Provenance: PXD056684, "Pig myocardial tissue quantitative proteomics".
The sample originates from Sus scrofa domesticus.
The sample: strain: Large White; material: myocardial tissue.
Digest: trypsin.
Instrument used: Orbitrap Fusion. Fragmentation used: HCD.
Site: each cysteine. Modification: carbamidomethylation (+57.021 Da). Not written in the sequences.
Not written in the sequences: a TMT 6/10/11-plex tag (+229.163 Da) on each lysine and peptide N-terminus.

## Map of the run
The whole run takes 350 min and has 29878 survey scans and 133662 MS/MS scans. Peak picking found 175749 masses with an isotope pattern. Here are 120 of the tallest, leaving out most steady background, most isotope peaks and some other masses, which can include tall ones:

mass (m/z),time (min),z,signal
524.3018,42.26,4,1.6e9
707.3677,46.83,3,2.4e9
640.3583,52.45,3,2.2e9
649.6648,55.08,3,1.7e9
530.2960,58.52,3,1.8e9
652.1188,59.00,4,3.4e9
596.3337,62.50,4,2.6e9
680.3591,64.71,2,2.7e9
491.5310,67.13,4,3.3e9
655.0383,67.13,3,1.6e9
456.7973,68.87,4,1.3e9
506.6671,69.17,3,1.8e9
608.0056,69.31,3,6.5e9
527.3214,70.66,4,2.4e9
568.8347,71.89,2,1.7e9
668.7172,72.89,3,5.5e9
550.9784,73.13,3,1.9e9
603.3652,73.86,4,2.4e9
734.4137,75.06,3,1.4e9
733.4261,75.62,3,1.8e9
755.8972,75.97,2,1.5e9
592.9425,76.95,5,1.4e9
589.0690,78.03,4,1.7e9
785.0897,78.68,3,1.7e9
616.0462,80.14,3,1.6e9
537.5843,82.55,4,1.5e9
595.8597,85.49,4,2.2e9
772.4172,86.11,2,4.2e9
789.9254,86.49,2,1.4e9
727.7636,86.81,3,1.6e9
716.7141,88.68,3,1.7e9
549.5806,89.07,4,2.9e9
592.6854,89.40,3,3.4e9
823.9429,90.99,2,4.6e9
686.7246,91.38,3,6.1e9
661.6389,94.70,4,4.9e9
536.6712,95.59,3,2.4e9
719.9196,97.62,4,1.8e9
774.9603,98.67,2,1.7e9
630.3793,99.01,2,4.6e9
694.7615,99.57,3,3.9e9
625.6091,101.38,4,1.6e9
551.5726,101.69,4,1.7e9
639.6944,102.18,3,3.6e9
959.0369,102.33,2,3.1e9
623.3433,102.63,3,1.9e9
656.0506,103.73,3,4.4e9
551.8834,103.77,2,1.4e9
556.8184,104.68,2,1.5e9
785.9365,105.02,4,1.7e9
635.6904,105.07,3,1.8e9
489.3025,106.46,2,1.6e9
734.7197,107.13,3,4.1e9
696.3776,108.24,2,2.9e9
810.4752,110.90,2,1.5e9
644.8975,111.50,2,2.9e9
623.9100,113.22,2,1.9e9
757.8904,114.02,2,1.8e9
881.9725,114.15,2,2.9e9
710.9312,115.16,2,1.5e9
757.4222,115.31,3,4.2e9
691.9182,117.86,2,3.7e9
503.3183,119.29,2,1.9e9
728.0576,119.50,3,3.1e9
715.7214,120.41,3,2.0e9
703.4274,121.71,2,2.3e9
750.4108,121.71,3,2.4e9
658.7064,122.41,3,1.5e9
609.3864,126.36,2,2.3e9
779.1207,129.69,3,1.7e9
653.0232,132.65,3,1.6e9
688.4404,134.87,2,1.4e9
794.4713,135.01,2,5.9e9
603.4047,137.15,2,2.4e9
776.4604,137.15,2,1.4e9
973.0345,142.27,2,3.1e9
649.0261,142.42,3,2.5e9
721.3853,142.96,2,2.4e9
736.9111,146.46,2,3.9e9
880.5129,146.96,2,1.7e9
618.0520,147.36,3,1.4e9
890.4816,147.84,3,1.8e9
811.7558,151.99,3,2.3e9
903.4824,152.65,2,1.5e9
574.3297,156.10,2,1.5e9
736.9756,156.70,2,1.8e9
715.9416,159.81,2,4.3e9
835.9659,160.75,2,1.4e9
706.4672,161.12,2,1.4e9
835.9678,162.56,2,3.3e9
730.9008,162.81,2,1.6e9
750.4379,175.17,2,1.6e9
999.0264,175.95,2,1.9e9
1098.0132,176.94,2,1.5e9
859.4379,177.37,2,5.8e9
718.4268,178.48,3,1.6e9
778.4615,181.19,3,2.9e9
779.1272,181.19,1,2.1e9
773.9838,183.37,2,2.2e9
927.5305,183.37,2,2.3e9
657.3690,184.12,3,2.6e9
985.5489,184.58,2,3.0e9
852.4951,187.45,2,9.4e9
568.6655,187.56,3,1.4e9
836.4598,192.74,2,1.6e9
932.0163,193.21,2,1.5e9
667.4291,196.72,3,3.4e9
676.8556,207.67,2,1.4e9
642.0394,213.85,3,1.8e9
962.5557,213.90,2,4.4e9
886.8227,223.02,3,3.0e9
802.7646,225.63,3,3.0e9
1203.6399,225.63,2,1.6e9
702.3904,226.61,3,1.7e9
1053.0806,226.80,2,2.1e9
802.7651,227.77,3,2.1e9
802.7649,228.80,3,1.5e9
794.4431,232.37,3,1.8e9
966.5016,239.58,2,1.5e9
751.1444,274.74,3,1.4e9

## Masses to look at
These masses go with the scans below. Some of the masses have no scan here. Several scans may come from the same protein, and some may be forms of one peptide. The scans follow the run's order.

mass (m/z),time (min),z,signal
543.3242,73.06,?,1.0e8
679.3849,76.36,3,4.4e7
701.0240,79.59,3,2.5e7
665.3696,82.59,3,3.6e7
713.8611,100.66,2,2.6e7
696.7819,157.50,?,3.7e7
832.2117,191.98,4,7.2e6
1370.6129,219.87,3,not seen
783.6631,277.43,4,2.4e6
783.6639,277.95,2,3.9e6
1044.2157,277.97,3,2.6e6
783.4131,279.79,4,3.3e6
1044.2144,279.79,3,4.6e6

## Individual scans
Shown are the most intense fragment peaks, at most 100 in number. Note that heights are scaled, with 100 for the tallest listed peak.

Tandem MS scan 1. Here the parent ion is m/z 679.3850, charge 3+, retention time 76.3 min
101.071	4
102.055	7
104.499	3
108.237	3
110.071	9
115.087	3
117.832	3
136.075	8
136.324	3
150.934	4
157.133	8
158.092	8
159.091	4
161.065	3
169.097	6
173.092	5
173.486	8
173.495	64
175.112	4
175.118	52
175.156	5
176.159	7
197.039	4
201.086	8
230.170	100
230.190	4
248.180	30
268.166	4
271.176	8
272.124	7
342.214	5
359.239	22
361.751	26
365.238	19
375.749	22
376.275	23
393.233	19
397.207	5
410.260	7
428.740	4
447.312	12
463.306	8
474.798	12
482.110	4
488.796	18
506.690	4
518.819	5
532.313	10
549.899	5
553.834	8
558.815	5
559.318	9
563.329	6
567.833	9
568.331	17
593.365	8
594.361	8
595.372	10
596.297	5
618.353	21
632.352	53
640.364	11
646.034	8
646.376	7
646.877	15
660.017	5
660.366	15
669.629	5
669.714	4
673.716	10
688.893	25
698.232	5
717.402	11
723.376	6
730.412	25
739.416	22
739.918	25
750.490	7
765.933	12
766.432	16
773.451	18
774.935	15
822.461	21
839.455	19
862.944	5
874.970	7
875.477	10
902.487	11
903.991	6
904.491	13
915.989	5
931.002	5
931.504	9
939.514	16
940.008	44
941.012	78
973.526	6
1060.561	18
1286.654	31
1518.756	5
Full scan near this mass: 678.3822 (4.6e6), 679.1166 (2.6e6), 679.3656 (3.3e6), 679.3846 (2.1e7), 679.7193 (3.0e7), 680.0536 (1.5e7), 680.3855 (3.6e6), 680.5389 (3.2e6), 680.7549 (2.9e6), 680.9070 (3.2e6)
Assignment: YKPESAELTAEAIR
Confidence in the match: very high
Next best: n/a
From: Protein disulfide-isomerase (A0A8D0VI39)
Fragment matches:
m/z 102.055: Imm-E
m/z 136.075: Imm-Y
m/z 158.092: y1-NH3
m/z 173.092: int. TA
m/z 175.118: y1
m/z 201.086: int. AE
m/z 230.170: tag ion
m/z 271.176: y2-NH3
m/z 272.124: int. AEA
m/z 342.214: y3-NH3
m/z 359.239: y3
m/z 365.238: a1
m/z 375.749: b2 2+
m/z 393.233: b1
m/z 397.207: y11 3+
m/z 488.796: b4 2+
m/z 532.313: b5 2+
m/z 559.318: y5
m/z 567.833: b6 2+
m/z 632.352: b7 2+
m/z 660.366: y6
m/z 688.893: b8 2+
m/z 730.412: b9-H2O 2+
m/z 739.416: b9 2+
m/z 739.918: b9 2+ 13C
m/z 750.490: b2
m/z 765.933: b10-H2O 2+
m/z 766.432: b10-H2O 2+ 13C
m/z 773.451: y7
m/z 774.935: b10 2+
m/z 822.461: y13 2+
m/z 839.455: b11 2+
m/z 874.970: b12 2+
m/z 875.477: b12 2+ 13C
m/z 902.487: y8
m/z 973.526: y9
m/z 1060.561: y10
m/z 1286.654: y12

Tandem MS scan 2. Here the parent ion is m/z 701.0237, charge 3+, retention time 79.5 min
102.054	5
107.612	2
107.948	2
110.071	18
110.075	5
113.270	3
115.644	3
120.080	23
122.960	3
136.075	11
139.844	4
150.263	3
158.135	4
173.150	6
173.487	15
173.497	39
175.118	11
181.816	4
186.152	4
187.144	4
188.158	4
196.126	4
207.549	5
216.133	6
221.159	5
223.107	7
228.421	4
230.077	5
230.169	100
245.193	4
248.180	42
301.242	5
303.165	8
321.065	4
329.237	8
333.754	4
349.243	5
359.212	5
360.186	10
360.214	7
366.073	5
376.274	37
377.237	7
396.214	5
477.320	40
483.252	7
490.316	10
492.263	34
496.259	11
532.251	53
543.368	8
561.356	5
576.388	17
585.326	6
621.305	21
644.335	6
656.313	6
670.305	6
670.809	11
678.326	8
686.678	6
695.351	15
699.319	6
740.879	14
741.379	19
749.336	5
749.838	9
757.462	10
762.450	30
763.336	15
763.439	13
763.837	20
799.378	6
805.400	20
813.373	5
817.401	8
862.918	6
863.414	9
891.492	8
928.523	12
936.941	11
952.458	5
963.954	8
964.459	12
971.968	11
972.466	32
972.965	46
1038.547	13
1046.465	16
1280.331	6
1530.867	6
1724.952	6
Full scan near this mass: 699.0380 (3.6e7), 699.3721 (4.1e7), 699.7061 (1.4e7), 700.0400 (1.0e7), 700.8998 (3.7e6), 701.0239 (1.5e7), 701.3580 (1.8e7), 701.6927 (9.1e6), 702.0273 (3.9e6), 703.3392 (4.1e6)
Assignment: FDEGRNDFEGEVTK
Confidence in the match: very high
Next best: n/a
From: Protein disulfide-isomerase (A0A8D0VI39)
Fragment matches:
m/z 102.054: Imm-E
m/z 120.080: Imm-F
m/z 230.169: tag ion
m/z 349.243: a1
m/z 376.274: y1
m/z 377.237: b1
m/z 477.320: y2
m/z 492.263: b2
m/z 532.251: b7 2+
m/z 576.388: y3
m/z 621.305: b3
m/z 670.305: b9 2+
m/z 678.326: b4
m/z 695.351: parent-NH3 3+
m/z 740.879: y11 2+
m/z 741.379: y11 2+ 13C
m/z 762.450: y5
m/z 763.336: b11 2+
m/z 763.837: b11 2+ 13C
m/z 805.400: y12 2+
m/z 817.401: b5-NH3
m/z 862.918: y13 2+
m/z 863.414: y13 2+ 13C
m/z 891.492: y6
m/z 1046.465: b7-NH3

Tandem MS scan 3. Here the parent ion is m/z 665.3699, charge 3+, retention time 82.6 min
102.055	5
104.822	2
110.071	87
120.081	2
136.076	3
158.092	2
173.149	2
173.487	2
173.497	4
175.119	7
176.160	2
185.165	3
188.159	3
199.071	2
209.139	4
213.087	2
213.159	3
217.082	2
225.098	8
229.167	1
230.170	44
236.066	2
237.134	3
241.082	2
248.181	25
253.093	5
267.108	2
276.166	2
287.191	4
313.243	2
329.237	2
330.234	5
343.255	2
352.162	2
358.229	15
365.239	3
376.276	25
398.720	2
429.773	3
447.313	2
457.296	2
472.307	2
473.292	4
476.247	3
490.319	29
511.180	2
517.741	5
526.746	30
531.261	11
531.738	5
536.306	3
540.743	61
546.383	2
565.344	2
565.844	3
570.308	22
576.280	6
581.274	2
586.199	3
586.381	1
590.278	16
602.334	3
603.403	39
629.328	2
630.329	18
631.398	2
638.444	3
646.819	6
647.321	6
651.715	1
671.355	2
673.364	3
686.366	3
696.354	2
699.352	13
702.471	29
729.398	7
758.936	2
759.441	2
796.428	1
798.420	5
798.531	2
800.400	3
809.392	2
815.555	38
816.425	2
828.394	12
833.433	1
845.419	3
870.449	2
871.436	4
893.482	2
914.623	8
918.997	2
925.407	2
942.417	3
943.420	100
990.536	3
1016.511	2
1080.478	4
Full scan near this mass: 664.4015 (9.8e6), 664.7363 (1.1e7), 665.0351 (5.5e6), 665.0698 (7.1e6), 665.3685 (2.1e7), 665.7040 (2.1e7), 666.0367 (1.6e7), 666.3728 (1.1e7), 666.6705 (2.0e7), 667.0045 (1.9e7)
Assignment: GAPDEEDHVLVLNK
Confidence in the match: very high
Next best: n/a
From: Protein disulfide-isomerase (A0A8D0VI39)
Fragment matches:
m/z 102.055: Imm-E
m/z 110.071: Imm-H
m/z 185.165: int. VL-CO
m/z 209.139: int. HV-CO
m/z 213.087: int. PD
m/z 213.159: int. VL
m/z 225.098: int. DH-CO
m/z 230.170: tag ion
m/z 237.134: int. HV
m/z 253.093: int. DH
m/z 287.191: b1
m/z 330.234: a2
m/z 352.162: int. DHV
m/z 358.229: b2
m/z 376.276: y1
m/z 472.307: y2-H2O
m/z 473.292: y2-NH3
m/z 490.319: y2
m/z 511.180: int. EEDH
m/z 531.738: b8-H2O 2+
m/z 540.743: b8 2+
m/z 570.308: b4
m/z 581.274: b9-H2O 2+
m/z 586.199: int. PDEED
m/z 586.381: y3-NH3
m/z 590.278: b9 2+
m/z 603.403: y3
m/z 646.819: b10 2+
m/z 647.321: b10 2+ 13C
m/z 671.355: a5
m/z 696.354: b11 2+
m/z 699.352: b5
m/z 702.471: y4
m/z 798.531: y5-NH3
m/z 800.400: a6
m/z 815.555: y5
m/z 828.394: b6
m/z 914.623: y6
m/z 925.407: b7-H2O
m/z 943.420: b7
m/z 1080.478: b8

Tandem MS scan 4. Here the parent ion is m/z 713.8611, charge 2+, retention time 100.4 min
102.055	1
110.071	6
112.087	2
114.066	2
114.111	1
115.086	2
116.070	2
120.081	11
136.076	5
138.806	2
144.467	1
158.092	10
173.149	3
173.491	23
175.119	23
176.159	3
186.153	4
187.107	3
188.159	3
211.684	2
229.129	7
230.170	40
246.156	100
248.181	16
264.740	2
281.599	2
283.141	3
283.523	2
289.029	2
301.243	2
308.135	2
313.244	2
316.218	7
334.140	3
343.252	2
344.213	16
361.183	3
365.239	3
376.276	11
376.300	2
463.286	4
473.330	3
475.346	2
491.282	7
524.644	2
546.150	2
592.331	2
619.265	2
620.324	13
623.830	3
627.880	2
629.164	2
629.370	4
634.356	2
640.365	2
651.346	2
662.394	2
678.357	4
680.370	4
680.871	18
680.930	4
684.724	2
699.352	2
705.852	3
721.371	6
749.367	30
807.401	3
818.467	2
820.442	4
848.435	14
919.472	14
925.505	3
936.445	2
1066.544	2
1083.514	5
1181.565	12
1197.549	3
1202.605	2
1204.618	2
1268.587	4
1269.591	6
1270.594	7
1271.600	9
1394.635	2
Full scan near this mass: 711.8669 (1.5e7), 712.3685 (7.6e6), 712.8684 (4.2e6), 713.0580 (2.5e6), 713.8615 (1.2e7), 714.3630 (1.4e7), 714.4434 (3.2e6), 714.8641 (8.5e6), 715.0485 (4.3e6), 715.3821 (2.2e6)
Assignment: NFEEVAFDAR
Confidence in the match: very high
Next best: n/a
From: Protein disulfide-isomerase (A0A8D0VI39)
Fragment matches:
m/z 102.055: Imm-E
m/z 112.087: Imm-R-NH3
m/z 120.081: Imm-F
m/z 158.092: y1-NH3
m/z 175.119: y1
m/z 229.129: y2-NH3
m/z 230.170: tag ion
m/z 246.156: y2
m/z 316.218: a1
m/z 334.140: int. AFD
m/z 344.213: b1
m/z 361.183: y3
m/z 463.286: a2
m/z 491.282: b2
m/z 592.331: a3
m/z 620.324: b3
m/z 678.357: y6
m/z 721.371: a4
m/z 749.367: b4
m/z 807.401: y7
m/z 820.442: a5
m/z 848.435: b5
m/z 919.472: b6
m/z 936.445: y8
m/z 1066.544: b7
m/z 1083.514: y9
m/z 1181.565: b8

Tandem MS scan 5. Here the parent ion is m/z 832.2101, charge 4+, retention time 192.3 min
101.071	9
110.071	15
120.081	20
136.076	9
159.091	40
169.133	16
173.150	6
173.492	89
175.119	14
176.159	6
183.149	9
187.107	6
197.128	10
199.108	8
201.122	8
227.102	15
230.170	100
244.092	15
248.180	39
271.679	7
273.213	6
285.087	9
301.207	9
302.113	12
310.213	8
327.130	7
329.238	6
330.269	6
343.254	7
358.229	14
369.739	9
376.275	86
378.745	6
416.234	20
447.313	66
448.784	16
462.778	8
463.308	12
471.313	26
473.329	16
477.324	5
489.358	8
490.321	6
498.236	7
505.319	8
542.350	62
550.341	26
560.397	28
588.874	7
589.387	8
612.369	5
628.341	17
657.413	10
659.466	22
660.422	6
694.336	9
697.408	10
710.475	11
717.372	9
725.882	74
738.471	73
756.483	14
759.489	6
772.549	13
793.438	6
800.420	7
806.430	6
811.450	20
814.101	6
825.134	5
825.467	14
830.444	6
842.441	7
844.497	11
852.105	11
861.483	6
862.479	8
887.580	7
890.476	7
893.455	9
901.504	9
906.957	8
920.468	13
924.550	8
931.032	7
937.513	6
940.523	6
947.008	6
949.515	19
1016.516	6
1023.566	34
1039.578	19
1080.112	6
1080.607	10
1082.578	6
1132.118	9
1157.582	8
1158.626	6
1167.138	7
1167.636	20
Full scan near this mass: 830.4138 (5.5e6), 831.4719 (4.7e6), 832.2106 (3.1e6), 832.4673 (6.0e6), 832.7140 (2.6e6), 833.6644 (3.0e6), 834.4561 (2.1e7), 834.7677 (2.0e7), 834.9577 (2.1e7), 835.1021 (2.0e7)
Assignment: QLAPVWDQLGEAYKDHEDIVIAK
Confidence in the match: high
Next best: n/a
From: Protein disulfide-isomerase (A0A8D0VI39)
Fragment matches:
m/z 101.071: Imm-Q
m/z 110.071: Imm-H
m/z 136.076: Imm-Y
m/z 159.091: Imm-W
m/z 230.170: tag ion
m/z 358.229: b1
m/z 376.275: y1
m/z 447.313: y2
m/z 471.313: b2
m/z 498.236: int. PVWD
m/z 542.350: b3
m/z 560.397: y3
m/z 659.466: y4
m/z 710.475: a5
m/z 738.471: b5
m/z 772.549: y5
m/z 852.105: b18 3+
m/z 887.580: y6
m/z 924.550: b6
m/z 1023.566: y14 2+
m/z 1039.578: b7
m/z 1080.112: y15 2+
m/z 1080.607: y15 2+ 13C
m/z 1167.636: b8

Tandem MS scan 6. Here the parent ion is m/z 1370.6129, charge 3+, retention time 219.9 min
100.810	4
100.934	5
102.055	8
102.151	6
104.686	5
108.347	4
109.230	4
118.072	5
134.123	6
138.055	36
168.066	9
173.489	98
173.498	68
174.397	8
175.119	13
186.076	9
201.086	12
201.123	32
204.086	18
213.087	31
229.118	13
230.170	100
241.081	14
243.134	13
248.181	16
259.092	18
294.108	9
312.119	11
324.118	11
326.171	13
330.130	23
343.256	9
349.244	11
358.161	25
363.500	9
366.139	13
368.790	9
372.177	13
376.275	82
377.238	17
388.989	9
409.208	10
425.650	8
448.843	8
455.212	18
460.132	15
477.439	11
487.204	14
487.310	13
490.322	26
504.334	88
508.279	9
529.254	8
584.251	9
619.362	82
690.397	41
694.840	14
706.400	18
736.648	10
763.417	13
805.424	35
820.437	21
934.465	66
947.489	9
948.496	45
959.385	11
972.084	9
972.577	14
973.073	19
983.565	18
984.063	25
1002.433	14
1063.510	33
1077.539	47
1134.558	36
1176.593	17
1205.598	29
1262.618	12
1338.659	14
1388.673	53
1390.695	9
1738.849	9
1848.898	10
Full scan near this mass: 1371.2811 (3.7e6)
Assignment: FLESGGQEGAGGDDDLEDLEEAEEPDLEEDADQK
Confidence in the match: very high
Next best: n/a
From: Protein disulfide-isomerase (A0A8D0VI39)
Fragment matches:
m/z 102.055: Imm-E
m/z 201.086: int. EA
m/z 201.123: int. DL-CO
m/z 213.087: int. PD
m/z 229.118: int. DL
m/z 230.170: tag ion
m/z 241.081: int. EE-H2O
m/z 243.134: int. LE
m/z 259.092: int. EE
m/z 312.119: int. EEA-H2O
m/z 326.171: int. PDL
m/z 330.130: int. EEA
m/z 349.244: a1
m/z 358.161: int. DLE
m/z 372.177: int. LEE
m/z 376.275: y1
m/z 377.238: b1
m/z 455.212: int. EPDL
m/z 487.204: int. EDLE
m/z 487.310: y2-NH3
m/z 490.322: b2
m/z 504.334: y2
m/z 619.362: b3
m/z 690.397: y4
m/z 694.840: y10 2+
m/z 706.400: b4
m/z 763.417: b5
m/z 805.424: y5
m/z 820.437: b6
m/z 934.465: y6
m/z 948.496: b7
m/z 1063.510: y7
m/z 1077.539: b8
m/z 1134.558: b9
m/z 1176.593: y8
m/z 1205.598: b10
m/z 1262.618: b11
m/z 1388.673: y10

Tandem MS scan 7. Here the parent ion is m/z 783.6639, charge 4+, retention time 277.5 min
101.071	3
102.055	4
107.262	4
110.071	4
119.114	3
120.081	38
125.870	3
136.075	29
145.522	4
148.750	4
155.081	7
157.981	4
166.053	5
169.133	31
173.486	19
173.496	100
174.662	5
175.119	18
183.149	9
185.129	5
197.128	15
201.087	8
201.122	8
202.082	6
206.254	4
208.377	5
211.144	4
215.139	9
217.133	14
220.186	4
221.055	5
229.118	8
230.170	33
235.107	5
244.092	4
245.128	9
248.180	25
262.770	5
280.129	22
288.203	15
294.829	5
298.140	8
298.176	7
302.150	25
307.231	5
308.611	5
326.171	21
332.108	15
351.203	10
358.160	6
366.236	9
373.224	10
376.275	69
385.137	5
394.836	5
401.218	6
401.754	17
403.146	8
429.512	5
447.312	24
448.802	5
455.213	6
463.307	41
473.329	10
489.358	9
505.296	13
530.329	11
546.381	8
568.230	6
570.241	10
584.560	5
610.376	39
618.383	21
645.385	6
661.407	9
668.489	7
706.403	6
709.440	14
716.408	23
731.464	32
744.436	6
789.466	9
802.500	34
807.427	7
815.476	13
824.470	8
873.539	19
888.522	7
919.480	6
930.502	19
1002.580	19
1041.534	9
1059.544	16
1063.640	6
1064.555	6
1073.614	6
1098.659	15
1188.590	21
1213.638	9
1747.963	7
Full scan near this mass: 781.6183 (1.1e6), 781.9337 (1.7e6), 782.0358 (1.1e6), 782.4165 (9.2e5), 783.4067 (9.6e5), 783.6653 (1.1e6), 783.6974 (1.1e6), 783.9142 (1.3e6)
Assignment: QFLLAAEATDDIPFGVTSNSDVFSK with an M+1 precursor
Confidence in the match: very high
Next best: n/a
From: Protein disulfide-isomerase (A0A8D0VI39)
Fragment matches:
m/z 101.071: Imm-Q
m/z 102.055: Imm-E
m/z 120.081: Imm-F
m/z 230.170: tag ion
m/z 302.150: int. PFG
m/z 326.171: int. DIP
m/z 332.108: int. TDD
m/z 376.275: y1
m/z 401.218: int. PFGV
m/z 403.146: int. ATDD
m/z 463.307: y2
m/z 505.296: b2
m/z 610.376: y3
m/z 618.383: b3
m/z 709.440: y4
m/z 731.464: b4
m/z 802.500: b5
m/z 807.427: y13 2+
m/z 824.470: y5
m/z 873.539: b6
m/z 1002.580: b7
m/z 1073.614: b8

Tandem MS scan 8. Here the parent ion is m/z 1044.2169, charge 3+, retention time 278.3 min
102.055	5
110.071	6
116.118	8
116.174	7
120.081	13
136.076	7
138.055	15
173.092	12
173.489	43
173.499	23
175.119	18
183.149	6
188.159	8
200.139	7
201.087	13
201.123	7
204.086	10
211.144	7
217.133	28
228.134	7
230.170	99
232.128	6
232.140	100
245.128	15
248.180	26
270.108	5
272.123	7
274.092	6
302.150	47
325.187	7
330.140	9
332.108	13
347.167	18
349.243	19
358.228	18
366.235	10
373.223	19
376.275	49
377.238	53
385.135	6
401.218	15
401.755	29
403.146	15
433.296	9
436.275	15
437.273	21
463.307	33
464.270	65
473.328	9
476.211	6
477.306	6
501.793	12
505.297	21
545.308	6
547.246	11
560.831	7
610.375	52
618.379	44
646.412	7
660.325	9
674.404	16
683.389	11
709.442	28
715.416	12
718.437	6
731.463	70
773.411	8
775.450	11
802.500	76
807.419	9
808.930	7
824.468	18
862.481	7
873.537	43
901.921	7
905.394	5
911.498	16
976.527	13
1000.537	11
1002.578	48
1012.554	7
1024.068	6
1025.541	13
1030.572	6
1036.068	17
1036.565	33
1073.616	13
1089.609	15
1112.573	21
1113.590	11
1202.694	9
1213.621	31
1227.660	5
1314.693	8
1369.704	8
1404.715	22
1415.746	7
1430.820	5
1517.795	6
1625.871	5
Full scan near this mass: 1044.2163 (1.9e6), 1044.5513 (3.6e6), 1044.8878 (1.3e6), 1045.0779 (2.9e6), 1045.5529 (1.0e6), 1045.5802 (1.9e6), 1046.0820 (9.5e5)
Assignment: QFLLAAEATDDIPFGVTSNSDVFSK
Confidence in the match: very high
Next best: n/a
From: Protein disulfide-isomerase (A0A8D0VI39)
Fragment matches:
m/z 102.055: Imm-E
m/z 120.081: Imm-F
m/z 230.170: tag ion
m/z 272.123: int. AAE
m/z 302.150: int. PFG
m/z 332.108: int. TDD
m/z 358.228: b1
m/z 376.275: y1
m/z 401.218: int. PFGV
m/z 403.146: int. ATDD
m/z 463.307: y2
m/z 477.306: a2
m/z 505.297: b2
m/z 610.375: y3
m/z 618.379: b3
m/z 709.442: y4
m/z 731.463: b4
m/z 802.500: b5
m/z 807.419: y13 2+
m/z 824.468: y5
m/z 873.537: b6
m/z 911.498: y6
m/z 1002.578: b7
m/z 1025.541: y7
m/z 1073.616: b8
m/z 1112.573: y8
m/z 1213.621: y9
m/z 1369.704: y11
m/z 1404.715: b11
m/z 1517.795: b12

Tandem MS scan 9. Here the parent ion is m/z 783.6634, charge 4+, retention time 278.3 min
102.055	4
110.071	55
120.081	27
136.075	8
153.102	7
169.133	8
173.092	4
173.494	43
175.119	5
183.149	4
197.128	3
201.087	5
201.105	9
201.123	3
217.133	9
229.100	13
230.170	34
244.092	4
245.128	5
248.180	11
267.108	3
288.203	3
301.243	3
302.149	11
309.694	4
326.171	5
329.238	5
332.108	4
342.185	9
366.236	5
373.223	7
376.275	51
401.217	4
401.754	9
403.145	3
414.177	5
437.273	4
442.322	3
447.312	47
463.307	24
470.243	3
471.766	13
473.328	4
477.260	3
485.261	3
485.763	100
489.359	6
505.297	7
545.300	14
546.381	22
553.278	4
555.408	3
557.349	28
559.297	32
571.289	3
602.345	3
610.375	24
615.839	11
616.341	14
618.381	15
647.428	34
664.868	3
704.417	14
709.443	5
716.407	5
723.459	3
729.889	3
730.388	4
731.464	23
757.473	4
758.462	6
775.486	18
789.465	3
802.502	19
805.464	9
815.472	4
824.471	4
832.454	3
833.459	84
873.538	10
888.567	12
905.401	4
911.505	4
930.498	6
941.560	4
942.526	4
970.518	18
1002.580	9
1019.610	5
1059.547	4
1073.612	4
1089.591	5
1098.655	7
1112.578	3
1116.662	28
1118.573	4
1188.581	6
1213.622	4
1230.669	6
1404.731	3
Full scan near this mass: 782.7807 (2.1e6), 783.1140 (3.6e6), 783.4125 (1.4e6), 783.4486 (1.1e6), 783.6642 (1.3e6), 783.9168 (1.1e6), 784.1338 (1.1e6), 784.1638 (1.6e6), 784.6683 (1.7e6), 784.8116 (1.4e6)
Assignment: QFLLAAEATDDIPFGVTSNSDVFSK with an M+1 precursor
Confidence in the match: very high
Next best: n/a
From: Protein disulfide-isomerase (A0A8D0VI39)
Fragment matches:
m/z 102.055: Imm-E
m/z 120.081: Imm-F
m/z 230.170: tag ion
m/z 302.149: int. PFG
m/z 326.171: int. DIP
m/z 332.108: int. TDD
m/z 376.275: y1
m/z 401.217: int. PFGV
m/z 403.145: int. ATDD
m/z 463.307: y2
m/z 505.297: b2
m/z 610.375: y3
m/z 618.381: b3
m/z 709.443: y4
m/z 731.464: b4
m/z 802.502: b5
m/z 824.471: y5
m/z 873.538: b6
m/z 911.505: y6
m/z 1002.580: b7
m/z 1073.612: b8
m/z 1112.578: y8
m/z 1213.622: y9
m/z 1404.731: b11

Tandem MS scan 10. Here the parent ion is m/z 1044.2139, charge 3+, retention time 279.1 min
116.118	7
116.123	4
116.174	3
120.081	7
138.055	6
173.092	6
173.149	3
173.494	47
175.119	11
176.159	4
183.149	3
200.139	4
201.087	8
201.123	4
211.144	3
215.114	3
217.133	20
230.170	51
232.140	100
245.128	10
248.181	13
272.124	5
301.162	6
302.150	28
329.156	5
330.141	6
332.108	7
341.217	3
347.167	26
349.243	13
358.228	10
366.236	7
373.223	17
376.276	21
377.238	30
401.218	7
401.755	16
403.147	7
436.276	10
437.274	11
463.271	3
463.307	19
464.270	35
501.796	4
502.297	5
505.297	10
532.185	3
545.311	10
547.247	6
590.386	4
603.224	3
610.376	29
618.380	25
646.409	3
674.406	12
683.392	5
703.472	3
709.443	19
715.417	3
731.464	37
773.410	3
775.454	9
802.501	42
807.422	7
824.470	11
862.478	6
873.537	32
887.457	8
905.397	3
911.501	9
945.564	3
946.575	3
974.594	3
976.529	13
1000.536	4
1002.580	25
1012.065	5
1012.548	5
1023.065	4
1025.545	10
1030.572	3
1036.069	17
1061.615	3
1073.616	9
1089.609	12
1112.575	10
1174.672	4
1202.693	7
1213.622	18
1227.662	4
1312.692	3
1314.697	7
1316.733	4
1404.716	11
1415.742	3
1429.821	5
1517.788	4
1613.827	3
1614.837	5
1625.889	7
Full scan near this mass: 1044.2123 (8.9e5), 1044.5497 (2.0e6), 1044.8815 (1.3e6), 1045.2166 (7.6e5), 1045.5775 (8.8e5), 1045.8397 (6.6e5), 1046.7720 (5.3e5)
Same precursor as scan 8. Recurring here: scan 8's y3, y4, y5, y6, y7, y8, y9 and y13 2+.
Assignment: QFLLAAEATDDIPFGVTSNSDVFSK
Confidence in the match: very high
Next best: n/a
From: Protein disulfide-isomerase (A0A8D0VI39)
Fragment matches:
m/z 120.081: Imm-F
m/z 230.170: tag ion
m/z 272.124: int. AAE
m/z 302.150: int. PFG
m/z 332.108: int. TDD
m/z 358.228: b1
m/z 376.276: y1
m/z 401.218: int. PFGV
m/z 403.147: int. ATDD
m/z 463.307: y2
m/z 505.297: b2
m/z 590.386: a3
m/z 610.376: y3
m/z 618.380: b3
m/z 703.472: a4
m/z 709.443: y4
m/z 731.464: b4
m/z 802.501: b5
m/z 807.422: y13 2+
m/z 824.470: y5
m/z 873.537: b6
m/z 911.501: y6
m/z 1002.580: b7
m/z 1025.545: y7
m/z 1073.616: b8
m/z 1112.575: y8
m/z 1174.672: b9
m/z 1213.622: y9
m/z 1312.692: y10
m/z 1404.716: b11
m/z 1613.827: y13
m/z 1614.837: y13 13C

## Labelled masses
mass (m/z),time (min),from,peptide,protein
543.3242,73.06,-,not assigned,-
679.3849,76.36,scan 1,YKPESAELTAEAIR,Protein disulfide-isomerase (A0A8D0VI39)
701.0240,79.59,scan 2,FDEGRNDFEGEVTK,Protein disulfide-isomerase (A0A8D0VI39)
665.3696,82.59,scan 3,GAPDEEDHVLVLNK,Protein disulfide-isomerase (A0A8D0VI39)
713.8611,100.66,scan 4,NFEEVAFDAR,Protein disulfide-isomerase (A0A8D0VI39)
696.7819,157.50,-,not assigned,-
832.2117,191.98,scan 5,QLAPVWDQLGEAYKDHEDIVIAK,Protein disulfide-isomerase (A0A8D0VI39)
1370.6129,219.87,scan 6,FLESGGQEGAGGDDDLEDLEEAEEPDLEEDADQK,Protein disulfide-isomerase (A0A8D0VI39)
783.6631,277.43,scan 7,QFLLAAEATDDIPFGVTSNSDVFSK with an M+1 precursor,Protein disulfide-isomerase (A0A8D0VI39)
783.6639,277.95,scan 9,QFLLAAEATDDIPFGVTSNSDVFSK with an M+1 precursor,Protein disulfide-isomerase (A0A8D0VI39)
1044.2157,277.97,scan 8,QFLLAAEATDDIPFGVTSNSDVFSK,Protein disulfide-isomerase (A0A8D0VI39)
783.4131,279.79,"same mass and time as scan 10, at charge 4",QFLLAAEATDDIPFGVTSNSDVFSK,Protein disulfide-isomerase (A0A8D0VI39)
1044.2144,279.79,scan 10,QFLLAAEATDDIPFGVTSNSDVFSK,Protein disulfide-isomerase (A0A8D0VI39)

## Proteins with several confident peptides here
- Scans 1, 2, 3, 4, 5, 6, 7, 8, 9 and 10: 7 peptides of Protein disulfide-isomerase (A0A8D0VI39). These scans cover residues 18-31, 168-192, 206-219, 324-337, 373-382, 399-421 and 466-499 of its 505 residues.